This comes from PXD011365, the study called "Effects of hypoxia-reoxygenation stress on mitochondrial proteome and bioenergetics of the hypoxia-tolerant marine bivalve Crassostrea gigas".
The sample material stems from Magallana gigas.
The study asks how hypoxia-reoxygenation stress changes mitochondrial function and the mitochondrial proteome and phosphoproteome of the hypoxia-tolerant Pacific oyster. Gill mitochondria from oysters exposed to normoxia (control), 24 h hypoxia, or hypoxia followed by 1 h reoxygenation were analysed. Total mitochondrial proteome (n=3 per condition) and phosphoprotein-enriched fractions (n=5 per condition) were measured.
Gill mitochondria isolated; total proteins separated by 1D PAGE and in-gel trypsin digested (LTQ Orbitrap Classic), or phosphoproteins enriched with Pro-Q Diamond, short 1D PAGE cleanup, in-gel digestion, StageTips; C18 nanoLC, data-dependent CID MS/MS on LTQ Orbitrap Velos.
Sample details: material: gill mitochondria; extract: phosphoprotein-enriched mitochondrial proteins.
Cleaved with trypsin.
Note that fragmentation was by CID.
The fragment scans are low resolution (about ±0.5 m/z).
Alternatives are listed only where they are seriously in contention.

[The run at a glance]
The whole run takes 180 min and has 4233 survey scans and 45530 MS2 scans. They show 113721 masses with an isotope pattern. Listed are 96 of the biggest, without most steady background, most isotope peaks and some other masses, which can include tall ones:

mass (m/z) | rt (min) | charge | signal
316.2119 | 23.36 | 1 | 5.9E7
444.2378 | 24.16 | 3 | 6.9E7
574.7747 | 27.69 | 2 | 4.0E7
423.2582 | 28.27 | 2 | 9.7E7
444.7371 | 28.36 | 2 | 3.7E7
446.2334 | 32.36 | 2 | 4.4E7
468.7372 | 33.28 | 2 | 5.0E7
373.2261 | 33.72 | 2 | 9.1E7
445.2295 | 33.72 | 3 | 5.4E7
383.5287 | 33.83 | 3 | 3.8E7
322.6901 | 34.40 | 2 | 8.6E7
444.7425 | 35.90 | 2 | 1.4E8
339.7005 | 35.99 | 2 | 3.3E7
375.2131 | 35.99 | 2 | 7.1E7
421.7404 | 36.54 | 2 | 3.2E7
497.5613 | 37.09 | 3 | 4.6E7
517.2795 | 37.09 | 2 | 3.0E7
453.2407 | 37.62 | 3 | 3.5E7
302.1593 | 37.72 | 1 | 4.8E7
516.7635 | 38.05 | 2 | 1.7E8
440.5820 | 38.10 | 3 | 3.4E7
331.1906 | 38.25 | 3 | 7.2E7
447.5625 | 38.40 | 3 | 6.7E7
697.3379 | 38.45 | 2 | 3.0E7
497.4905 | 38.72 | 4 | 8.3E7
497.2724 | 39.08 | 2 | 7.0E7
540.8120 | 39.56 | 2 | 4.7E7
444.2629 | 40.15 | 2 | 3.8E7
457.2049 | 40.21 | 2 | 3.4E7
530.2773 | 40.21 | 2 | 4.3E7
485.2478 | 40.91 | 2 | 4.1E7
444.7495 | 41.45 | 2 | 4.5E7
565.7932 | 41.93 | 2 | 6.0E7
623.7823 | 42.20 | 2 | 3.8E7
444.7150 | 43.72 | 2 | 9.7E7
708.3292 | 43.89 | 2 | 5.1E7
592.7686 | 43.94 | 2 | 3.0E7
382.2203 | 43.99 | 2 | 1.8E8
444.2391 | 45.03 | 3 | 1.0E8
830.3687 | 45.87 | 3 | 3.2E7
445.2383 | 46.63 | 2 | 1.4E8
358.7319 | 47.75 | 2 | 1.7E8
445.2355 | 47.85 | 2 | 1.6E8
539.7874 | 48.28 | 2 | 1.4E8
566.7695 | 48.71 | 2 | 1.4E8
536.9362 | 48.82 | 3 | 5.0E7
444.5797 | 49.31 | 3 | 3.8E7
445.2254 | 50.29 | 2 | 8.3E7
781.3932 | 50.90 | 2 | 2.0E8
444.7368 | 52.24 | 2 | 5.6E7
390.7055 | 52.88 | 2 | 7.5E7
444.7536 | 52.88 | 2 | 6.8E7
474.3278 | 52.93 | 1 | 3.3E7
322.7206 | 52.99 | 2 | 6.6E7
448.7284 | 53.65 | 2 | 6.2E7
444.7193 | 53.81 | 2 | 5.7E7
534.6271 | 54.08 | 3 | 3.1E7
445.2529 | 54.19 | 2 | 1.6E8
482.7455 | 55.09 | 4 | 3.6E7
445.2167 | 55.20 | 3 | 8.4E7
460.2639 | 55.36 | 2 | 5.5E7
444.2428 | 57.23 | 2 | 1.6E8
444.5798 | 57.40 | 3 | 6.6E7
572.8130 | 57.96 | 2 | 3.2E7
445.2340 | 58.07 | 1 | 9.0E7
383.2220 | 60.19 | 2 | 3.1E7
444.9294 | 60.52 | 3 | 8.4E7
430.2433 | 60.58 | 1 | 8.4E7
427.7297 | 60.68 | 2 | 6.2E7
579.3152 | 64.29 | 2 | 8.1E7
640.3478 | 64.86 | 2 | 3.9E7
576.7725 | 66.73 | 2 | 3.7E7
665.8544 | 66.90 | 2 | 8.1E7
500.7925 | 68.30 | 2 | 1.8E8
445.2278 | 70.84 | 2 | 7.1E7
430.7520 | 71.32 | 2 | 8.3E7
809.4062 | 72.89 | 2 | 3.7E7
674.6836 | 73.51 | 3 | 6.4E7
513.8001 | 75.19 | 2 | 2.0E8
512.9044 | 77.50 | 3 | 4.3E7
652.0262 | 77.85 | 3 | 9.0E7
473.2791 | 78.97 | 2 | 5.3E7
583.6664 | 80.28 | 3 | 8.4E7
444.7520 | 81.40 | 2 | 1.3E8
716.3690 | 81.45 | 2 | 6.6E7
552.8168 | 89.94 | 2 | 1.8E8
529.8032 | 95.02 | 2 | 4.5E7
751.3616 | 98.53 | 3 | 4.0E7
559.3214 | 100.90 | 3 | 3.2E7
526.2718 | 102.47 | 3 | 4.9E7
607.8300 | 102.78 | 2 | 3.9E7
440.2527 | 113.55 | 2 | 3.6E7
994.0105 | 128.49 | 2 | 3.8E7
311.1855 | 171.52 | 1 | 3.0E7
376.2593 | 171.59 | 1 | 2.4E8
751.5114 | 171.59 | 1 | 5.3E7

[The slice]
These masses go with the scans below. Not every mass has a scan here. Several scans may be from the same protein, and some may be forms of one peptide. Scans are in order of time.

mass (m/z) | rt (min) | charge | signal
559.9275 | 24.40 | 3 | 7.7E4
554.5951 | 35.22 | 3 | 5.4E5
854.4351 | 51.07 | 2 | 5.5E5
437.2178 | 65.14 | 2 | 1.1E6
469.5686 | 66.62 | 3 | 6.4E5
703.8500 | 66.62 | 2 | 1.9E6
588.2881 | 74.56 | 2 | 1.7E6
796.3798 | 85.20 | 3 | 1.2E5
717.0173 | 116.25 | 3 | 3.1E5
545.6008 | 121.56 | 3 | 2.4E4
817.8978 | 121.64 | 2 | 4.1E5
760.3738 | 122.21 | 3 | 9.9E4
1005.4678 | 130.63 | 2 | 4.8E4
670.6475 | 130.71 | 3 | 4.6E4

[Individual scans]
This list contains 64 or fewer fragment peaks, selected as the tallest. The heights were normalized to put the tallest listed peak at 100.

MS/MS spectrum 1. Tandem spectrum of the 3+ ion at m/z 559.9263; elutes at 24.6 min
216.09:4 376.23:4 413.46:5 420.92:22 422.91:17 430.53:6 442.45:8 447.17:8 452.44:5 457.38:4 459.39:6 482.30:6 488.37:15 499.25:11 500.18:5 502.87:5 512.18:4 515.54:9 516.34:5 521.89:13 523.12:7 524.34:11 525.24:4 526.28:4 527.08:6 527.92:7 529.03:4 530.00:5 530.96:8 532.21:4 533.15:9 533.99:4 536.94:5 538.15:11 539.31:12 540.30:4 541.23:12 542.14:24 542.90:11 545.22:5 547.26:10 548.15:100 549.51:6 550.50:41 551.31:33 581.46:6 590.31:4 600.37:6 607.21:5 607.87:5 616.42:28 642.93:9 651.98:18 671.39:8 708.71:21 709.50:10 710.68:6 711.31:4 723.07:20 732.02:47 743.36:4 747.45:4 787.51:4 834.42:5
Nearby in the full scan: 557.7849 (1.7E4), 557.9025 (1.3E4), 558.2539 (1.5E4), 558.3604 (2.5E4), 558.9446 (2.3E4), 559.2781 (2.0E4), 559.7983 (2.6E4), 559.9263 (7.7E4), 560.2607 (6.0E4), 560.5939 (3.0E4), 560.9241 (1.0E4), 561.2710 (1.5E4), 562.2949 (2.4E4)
Marked peaks: 732.02 y14++, 616.42 y12++, 723.07 y14-H2O++, 651.98 y13++, 422.91 y8++, 488.37 y14+++, 499.25 y5, 642.93 y13-H2O++, 447.17 b4, 600.37 y6, 834.42 b8, 500.18 y5 isotope, 216.09 b2, 590.31 b11++, 376.23 b3
Proposed peptides:
* NTC(cam)AGDKSPM(ox)TPGGLR (99%)
From: Serine hydroxymethyltransferase (CGI_10008707, K1QCY0, Magallana gigas)

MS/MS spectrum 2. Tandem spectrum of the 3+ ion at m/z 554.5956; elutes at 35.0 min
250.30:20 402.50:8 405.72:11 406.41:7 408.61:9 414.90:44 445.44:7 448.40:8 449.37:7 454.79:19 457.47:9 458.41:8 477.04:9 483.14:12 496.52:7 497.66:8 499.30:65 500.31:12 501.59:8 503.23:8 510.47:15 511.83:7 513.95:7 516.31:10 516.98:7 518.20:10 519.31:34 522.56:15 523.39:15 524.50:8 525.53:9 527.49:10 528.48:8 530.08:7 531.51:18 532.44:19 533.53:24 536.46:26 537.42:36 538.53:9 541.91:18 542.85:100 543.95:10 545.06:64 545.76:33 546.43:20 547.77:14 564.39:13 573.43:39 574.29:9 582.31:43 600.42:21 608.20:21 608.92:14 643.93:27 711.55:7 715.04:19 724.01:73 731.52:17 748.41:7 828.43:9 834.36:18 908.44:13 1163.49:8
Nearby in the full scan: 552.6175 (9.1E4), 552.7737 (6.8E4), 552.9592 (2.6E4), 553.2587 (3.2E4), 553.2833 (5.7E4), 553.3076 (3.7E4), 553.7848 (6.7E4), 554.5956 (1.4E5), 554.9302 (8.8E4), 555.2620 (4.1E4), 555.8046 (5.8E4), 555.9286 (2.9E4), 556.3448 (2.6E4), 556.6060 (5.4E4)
Compared with scan 1, the neutral mass is about 15.99 Da lighter. The peaks in common include that scan's b8, y5 and y6. Shifted by that mass, divided by the ion's charge: scan 1's b11++ to 582.31, y8++ to 414.90, y13++ to 643.93, y14++ to 724.01, y14+++ to 483.14.
Marked peaks: 724.01 y14++, 499.30 y5, 414.90 y8++, 582.31 b11++, 573.43 b11-H2O++, 643.93 y13++, 600.42 y6, 250.30 y5++, 715.04 y14-H2O++, 834.36 b8, 731.52 y7, 522.56 y10++, 500.31 y5 isotope, 483.14 y14+++, 828.43 y8, 457.47 b9-H2O++, 402.50 y4, 1163.49 b11, 516.98 y15+++
Proposed peptides:
* NTC(cam)AGDKSPMTPGGLR (99%)
From: Serine hydroxymethyltransferase (CGI_10008707, K1QCY0, Magallana gigas)

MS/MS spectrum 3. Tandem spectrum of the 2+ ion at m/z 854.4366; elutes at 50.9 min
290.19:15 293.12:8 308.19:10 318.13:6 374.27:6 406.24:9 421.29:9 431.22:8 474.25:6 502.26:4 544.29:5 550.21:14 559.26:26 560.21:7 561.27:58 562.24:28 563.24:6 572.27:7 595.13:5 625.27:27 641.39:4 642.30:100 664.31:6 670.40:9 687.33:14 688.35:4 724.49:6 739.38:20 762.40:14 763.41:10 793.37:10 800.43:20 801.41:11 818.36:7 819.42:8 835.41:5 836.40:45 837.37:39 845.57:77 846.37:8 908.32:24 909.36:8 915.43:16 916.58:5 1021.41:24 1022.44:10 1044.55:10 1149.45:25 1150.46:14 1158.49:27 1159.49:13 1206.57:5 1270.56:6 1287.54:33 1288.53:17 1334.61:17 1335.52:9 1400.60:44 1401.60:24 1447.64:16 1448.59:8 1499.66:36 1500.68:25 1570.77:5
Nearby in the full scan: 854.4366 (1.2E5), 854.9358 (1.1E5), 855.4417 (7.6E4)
Marked peaks: 845.57 p-H2O++, 1400.60 y12, 1499.66 y13, 1287.54 y11, 1158.49 y10, 559.26 y5, 1149.45 b10, 1500.68 y13 isotope, 908.32 b8, 1021.41 b9, 1401.60 y12 isotope, 800.43 y7, 1334.61 b12, 1288.53 y11 isotope, 915.43 y8, 1447.64 b13, 290.19 b3-H2O, 1150.46 b10 isotope, 550.21 b5, 687.33 y6, 1159.49 y10 isotope, 801.41 y7 isotope, 1022.44 b9 isotope, 793.37 b7, 308.19 b3, 1044.55 y9, 421.29 b4, 1335.52 b12 isotope, 1448.59 b13 isotope, 909.36 b8 isotope, 560.21 y5 isotope, 664.31 b6, 374.27 y3, 1270.56 y11-NH3, 1570.77 y14, 1206.57 b11, 916.58 y8 isotope, 688.35 y6 isotope, 502.26 y4
Proposed peptides:
* HAVIENEDIQGQINK (99%)
From: Serine hydroxymethyltransferase (CGI_10008707, K1QCY0, Magallana gigas)

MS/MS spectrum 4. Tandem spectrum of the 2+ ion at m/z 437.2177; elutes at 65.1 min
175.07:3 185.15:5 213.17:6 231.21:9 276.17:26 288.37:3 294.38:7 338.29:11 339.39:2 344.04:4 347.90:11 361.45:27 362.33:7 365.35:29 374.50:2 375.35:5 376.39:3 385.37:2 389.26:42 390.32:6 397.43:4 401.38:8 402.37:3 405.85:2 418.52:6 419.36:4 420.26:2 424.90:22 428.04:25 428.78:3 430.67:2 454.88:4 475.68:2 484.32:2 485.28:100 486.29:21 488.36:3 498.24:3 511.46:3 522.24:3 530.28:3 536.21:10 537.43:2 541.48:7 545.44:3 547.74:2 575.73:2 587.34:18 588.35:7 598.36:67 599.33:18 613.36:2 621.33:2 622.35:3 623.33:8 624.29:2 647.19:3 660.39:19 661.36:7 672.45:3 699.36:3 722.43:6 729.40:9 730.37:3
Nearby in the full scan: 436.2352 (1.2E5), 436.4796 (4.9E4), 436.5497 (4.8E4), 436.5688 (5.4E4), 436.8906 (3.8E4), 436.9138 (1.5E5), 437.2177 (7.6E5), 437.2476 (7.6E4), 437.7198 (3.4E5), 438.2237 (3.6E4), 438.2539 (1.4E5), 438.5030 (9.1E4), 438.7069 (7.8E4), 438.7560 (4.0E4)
Marked peaks: 485.28 y3, 598.36 y4, 389.26 b4, 365.35 y5++, 276.17 b3, 486.29 y3 isotope, 599.33 y4 isotope, 338.29 y2, 536.21 b5, 729.40 y5, 390.32 b4 isotope, 175.07 y1, 730.37 y5 isotope, 699.36 b6
Proposed peptides:
* SGMIFYR (99%)
From: Serine hydroxymethyltransferase (CGI_10008707, K1QCY0, Magallana gigas)

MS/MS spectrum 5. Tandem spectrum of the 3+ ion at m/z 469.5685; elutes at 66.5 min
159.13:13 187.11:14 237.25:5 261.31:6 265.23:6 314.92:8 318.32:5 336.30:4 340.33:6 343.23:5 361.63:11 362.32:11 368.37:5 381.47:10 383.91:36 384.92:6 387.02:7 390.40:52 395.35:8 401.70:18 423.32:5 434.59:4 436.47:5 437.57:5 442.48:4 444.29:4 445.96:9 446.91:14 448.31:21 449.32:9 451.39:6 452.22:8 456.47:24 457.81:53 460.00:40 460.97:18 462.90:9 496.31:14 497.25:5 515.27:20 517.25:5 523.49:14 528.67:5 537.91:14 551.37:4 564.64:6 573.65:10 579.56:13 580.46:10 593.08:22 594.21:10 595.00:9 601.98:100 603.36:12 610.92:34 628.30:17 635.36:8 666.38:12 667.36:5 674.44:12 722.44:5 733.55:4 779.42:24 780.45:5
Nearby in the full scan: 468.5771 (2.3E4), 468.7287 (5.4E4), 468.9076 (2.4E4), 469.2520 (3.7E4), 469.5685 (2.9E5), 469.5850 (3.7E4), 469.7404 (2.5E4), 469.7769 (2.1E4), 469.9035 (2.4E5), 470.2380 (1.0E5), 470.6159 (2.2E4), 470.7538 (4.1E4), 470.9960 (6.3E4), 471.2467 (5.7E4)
Marked peaks: 601.98 y11-H2O++, 457.81 b9-H2O++, 390.40 y7++, 610.92 y11++, 779.42 y7, 515.27 b5, 628.30 b6, 523.49 b10++, 187.11 b2, 446.91 y8++, 537.91 y10-H2O++, 159.13 a2, 361.63 y6++, 635.36 y5, 261.31 y2, 343.23 b7++, 780.45 y7 isotope, 318.32 y5++, 722.44 y6, 444.29 b4
Proposed peptides:
* SVQEALGSC(cam)LTNK (99%)
From: Serine hydroxymethyltransferase (CGI_10008707, K1QCY0, Magallana gigas)

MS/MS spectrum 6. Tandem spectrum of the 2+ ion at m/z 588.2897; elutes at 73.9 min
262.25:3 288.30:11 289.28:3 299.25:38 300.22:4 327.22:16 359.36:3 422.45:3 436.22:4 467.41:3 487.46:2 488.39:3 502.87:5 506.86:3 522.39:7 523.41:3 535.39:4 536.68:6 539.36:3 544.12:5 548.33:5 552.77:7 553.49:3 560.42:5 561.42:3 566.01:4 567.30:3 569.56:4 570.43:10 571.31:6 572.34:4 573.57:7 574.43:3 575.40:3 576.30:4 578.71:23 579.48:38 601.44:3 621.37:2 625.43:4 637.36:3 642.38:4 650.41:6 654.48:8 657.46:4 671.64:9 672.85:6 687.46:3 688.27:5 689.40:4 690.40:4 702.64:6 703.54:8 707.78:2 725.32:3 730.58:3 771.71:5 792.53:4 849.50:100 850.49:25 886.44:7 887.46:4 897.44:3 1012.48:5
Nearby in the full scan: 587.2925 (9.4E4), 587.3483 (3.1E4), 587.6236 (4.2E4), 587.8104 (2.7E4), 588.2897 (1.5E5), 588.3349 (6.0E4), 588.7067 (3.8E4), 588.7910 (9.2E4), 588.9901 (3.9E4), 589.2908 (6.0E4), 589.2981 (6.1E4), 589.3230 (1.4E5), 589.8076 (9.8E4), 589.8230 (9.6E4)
Marked peaks: 849.50 y8, 579.48 p-H2O++, 299.25 a2, 850.49 y8 isotope, 327.22 b2, 654.48 b6, 522.39 y4, 792.53 y7, 897.44 b8-NH3, 523.41 y4 isotope, 637.36 b6-NH3, 262.25 y2, 621.37 y5
Proposed peptides:
* YYGGNVFIDK (99%)
From: Serine hydroxymethyltransferase (CGI_10008707, K1QCY0, Magallana gigas)

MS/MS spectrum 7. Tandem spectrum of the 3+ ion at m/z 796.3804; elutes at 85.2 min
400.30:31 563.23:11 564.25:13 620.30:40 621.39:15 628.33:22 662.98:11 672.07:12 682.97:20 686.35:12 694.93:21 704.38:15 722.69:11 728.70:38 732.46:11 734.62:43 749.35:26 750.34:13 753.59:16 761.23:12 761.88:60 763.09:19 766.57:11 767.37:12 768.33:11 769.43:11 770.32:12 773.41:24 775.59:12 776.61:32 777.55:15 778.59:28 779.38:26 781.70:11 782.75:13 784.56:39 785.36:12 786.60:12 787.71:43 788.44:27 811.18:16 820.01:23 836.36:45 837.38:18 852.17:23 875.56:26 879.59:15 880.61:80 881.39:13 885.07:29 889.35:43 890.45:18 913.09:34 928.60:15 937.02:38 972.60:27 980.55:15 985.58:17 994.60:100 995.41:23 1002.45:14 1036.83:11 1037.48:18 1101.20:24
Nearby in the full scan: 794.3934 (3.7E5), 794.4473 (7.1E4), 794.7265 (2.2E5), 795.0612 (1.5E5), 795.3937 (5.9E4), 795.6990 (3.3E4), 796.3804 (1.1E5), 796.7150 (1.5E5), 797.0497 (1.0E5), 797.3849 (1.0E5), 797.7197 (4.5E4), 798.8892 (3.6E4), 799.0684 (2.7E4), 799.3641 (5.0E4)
Against scan 5, this peptide measures about 980.44 Da heavier. Shared peaks include scan 5's b6. Shifted by that mass, divided by the ion's charge: scan 5's y6++ to 852.17 (y15++ here), y7++ to 880.61 (y16++ here), y8++ to 937.02 (y17++ here), y11++ to 1101.20 (y20++ here).
Marked peaks: 994.60 b18++, 880.61 y16++, 836.36 y8, 734.62 y20+++, 620.30 y6, 937.02 y17++, 728.70 y13++, 913.09 b17++, 776.61 b14++, 400.30 y4, 972.60 y18++, 749.35 y7, 1101.20 y20++, 852.17 y15++, 820.01 b15++, 628.33 b6, 694.93 b13++, 837.38 y8 isotope, 750.34 y7 isotope, 672.07 y12++, 563.23 y5
Proposed peptides:
* SVQEALGSC(cam)LTNKYSEGYPGAR (99%)
From: Serine hydroxymethyltransferase (CGI_10008707, K1QCY0, Magallana gigas)

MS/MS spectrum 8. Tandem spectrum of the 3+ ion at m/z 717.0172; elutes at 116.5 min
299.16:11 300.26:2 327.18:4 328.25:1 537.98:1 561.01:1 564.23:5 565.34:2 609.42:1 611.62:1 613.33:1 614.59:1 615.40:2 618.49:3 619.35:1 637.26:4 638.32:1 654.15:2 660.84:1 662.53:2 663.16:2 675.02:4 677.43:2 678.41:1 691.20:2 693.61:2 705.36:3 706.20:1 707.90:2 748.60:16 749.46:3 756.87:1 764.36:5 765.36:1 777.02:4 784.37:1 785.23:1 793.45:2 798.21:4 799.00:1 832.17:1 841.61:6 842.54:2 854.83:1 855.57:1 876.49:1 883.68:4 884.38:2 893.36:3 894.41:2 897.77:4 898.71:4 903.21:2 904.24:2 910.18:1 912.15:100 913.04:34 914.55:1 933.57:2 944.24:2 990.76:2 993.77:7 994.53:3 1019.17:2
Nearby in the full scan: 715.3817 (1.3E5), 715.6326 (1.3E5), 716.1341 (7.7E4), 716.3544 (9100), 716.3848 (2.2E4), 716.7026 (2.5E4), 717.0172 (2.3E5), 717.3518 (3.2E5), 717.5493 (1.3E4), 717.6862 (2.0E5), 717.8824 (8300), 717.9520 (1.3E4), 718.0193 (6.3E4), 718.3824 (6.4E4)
Marked peaks: 912.15 y16++, 748.60 y12++, 299.16 a2, 764.36 y6, 564.23 y4, 675.02 y11++, 637.26 b6-NH3, 327.18 b2, 893.36 y7, 618.49 y10++, 654.15 b6, 677.43 y5, 565.34 y4 isotope, 894.41 y7 isotope, 765.36 y6 isotope, 638.32 b6-NH3 isotope
Proposed peptides:
* YYGGNVFIDKVESLC(cam)QTR (99%)
From: Serine hydroxymethyltransferase (CGI_10008707, K1QCY0, Magallana gigas)

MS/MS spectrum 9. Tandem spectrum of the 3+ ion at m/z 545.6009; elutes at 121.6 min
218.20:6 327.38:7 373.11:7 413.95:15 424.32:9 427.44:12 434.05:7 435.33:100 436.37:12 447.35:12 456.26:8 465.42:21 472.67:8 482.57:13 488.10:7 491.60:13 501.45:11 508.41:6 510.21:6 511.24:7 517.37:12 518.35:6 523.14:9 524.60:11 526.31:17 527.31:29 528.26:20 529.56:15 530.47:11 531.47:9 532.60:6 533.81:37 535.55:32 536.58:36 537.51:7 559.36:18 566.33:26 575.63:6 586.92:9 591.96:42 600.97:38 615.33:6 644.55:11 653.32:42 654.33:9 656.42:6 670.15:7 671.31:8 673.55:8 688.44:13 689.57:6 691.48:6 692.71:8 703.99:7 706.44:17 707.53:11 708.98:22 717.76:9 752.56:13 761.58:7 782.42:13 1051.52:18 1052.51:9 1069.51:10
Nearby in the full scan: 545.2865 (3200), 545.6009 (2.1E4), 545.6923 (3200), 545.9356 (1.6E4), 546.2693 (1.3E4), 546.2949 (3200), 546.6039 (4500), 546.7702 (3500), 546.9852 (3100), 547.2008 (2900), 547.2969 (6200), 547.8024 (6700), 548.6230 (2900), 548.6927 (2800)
Marked peaks: 435.33 y3, 591.96 b11-H2O++, 653.32 y5, 600.97 b11++, 535.55 b10++, 566.33 y4, 708.98 y12-H2O++, 465.42 y7++, 559.36 b6, 1051.52 b10-H2O, 526.31 b10-H2O++, 706.44 b7, 688.44 b7-H2O, 782.42 y6, 752.56 y13-H2O++, 436.37 y3 isotope, 427.44 b8++, 1069.51 b10, 654.33 y5 isotope, 717.76 y12++, 1052.51 b10-H2O isotope, 456.26 y7-H2O++, 673.55 y11-H2O++, 761.58 y13++, 373.11 b4, 327.38 y5++, 689.57 b7-H2O isotope, 218.20 y3++
Proposed peptides:
* ISATSVFFESMPYR (99%)
From: Serine hydroxymethyltransferase (CGI_10008707, K1QCY0, Magallana gigas)

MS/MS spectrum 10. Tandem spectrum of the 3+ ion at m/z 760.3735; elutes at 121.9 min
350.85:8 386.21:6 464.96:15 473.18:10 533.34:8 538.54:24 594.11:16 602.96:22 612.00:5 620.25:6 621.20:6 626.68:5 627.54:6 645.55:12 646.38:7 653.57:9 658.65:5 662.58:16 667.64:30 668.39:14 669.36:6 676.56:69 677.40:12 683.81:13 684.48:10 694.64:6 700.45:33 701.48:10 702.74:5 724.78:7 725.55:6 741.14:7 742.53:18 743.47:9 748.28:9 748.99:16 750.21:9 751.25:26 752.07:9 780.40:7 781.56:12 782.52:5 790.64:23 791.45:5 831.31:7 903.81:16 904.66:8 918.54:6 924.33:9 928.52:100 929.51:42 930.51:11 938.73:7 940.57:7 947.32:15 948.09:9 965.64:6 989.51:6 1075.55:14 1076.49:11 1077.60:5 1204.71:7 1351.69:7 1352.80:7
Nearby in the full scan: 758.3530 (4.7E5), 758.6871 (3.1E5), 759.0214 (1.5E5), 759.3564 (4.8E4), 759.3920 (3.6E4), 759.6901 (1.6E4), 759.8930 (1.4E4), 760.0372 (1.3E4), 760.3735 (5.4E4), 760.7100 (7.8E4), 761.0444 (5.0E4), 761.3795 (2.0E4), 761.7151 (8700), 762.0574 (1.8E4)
Marked peaks: 928.52 y8, 676.56 b12++, 929.51 y8 isotope, 700.45 y6, 538.54 y9++ or b10++, 790.64 b14++, 464.96 y8++, 1075.55 y9, 781.56 b14-H2O++, 684.48 b6, 701.48 y6 isotope, 924.33 b17++, 350.85 y6++, 1351.69 b12, 831.31 y7, 1352.80 b12 isotope, 1204.71 b11, 724.78 b13++, 386.21 b7++, 918.54 b8, 989.51 b9
Proposed peptides:
* LRGEVESFASQFPMPGLEER (99%)
From: Serine hydroxymethyltransferase (CGI_10008707, K1QCY0, Magallana gigas)

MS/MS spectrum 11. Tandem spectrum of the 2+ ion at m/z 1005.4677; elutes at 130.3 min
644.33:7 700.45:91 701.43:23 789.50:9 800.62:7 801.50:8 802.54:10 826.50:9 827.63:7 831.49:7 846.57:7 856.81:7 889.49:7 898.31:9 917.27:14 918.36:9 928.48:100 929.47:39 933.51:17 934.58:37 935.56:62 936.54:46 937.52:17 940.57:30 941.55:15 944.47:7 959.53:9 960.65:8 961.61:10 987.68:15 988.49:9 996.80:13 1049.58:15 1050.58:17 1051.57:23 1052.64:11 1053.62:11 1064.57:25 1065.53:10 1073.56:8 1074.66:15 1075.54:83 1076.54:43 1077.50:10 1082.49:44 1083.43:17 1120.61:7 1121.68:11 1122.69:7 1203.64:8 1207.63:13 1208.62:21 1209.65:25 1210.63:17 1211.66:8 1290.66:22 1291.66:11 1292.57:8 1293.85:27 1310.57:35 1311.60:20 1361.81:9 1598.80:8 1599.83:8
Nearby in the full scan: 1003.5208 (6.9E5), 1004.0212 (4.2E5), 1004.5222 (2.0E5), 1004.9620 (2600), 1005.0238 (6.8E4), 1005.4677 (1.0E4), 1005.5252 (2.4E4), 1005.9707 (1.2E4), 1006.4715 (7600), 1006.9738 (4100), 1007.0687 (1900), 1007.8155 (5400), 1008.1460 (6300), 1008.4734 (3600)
Against scan 10, this peptide measures about 269.18 Da lighter. The peaks in common include that scan's y6, y7, y8 and y9. Moved by the same mass: scan 10's b11 to 935.56 (b9 here), b12 to 1082.49 (b10 here).
Marked peaks: 928.48 y8, 700.45 y6, 1075.54 y9, 935.56 b9, 936.54 b9 isotope, 1082.49 b10, 1076.54 y9 isotope, 929.47 y8 isotope, 1310.57 b12, 1064.57 b10-H2O, 701.43 y6 isotope, 1290.66 y11, 1311.60 b12 isotope, 1083.43 b10 isotope, 1291.66 y11 isotope, 1065.53 b10-H2O isotope, 1361.81 y12, 1203.64 y10, 831.49 y7
Proposed peptides:
* GEVESFASQFPMPGLEER (90%)
From: Serine hydroxymethyltransferase (CGI_10008707, K1QCY0, Magallana gigas)

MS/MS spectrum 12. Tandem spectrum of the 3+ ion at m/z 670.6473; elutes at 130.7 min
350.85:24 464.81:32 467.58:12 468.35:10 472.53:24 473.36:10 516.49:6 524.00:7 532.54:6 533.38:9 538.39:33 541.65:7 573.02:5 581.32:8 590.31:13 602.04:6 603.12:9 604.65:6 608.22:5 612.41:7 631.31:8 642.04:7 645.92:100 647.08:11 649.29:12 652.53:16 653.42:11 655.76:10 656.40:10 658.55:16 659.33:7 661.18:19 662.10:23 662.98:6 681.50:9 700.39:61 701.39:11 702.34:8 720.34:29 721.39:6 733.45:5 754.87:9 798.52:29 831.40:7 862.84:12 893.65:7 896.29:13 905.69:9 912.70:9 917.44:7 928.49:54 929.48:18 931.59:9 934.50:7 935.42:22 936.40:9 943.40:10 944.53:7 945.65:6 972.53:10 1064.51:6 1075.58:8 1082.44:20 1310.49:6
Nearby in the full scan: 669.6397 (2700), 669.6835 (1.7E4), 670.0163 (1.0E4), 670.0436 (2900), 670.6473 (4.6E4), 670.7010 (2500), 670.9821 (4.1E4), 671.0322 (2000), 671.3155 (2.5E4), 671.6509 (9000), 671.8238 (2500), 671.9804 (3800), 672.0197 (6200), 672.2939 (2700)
Same neutral mass as scan 11, at another charge and at about the same time. Shared peaks include scan 11's b9, b10, b12, y6, y7, y8 and y9.
Marked peaks: 645.92 y11++, 700.39 y6, 928.49 y8, 538.39 y9++, 464.81 y8++, 720.34 b7, 798.52 y14++, 350.85 y6++, 935.42 b9, 1082.44 b10, 929.48 y8 isotope, 590.31 b11++, 862.84 y15++, 649.29 b6, 701.39 y6 isotope, 655.76 b12++, 754.87 y13++, 936.40 b9 isotope, 912.70 y16++, 681.50 y12++, 1075.58 y9, 581.32 b11-H2O++, 631.31 b6-H2O, 917.44 b9-H2O, 831.40 y7, 721.39 b7 isotope, 1310.49 b12, 1064.51 b10-H2O
Proposed peptides:
* GEVESFASQFPMPGLEER (99%)
From: Serine hydroxymethyltransferase (CGI_10008707, K1QCY0, Magallana gigas)

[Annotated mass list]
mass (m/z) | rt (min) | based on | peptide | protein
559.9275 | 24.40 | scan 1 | NTC(cam)AGDKSPM(ox)TPGGLR | Serine hydroxymethyltransferase (K1QCY0)
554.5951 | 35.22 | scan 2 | NTC(cam)AGDKSPMTPGGLR | Serine hydroxymethyltransferase (K1QCY0)
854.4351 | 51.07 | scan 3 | HAVIENEDIQGQINK | Serine hydroxymethyltransferase (K1QCY0)
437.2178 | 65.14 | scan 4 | SGMIFYR | Serine hydroxymethyltransferase (K1QCY0)
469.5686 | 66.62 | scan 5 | SVQEALGSC(cam)LTNK | Serine hydroxymethyltransferase (K1QCY0)
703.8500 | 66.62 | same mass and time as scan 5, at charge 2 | SVQEALGSC(cam)LTNK | Serine hydroxymethyltransferase (K1QCY0)
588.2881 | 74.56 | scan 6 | YYGGNVFIDK | Serine hydroxymethyltransferase (K1QCY0)
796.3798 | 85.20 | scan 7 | SVQEALGSC(cam)LTNKYSEGYPGAR | Serine hydroxymethyltransferase (K1QCY0)
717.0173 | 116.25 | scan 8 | YYGGNVFIDKVESLC(cam)QTR | Serine hydroxymethyltransferase (K1QCY0)
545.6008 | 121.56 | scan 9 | ISATSVFFESMPYR | Serine hydroxymethyltransferase (K1QCY0)
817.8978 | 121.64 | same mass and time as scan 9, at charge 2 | ISATSVFFESMPYR | Serine hydroxymethyltransferase (K1QCY0)
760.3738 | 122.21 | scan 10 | LRGEVESFASQFPMPGLEER | Serine hydroxymethyltransferase (K1QCY0)
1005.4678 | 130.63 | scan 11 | GEVESFASQFPMPGLEER | Serine hydroxymethyltransferase (K1QCY0)
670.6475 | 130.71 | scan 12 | GEVESFASQFPMPGLEER | Serine hydroxymethyltransferase (K1QCY0)

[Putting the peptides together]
- Scans 1, 2, 3, 4, 5, 6, 7, 8, 9, 10, 11 and 12: 10 peptides of Serine hydroxymethyltransferase (CGI_10008707, K1QCY0, Magallana gigas). These scans cover residues 69-108, 169-182, 273-279, 395-410 and 455-489 of its 489 residues.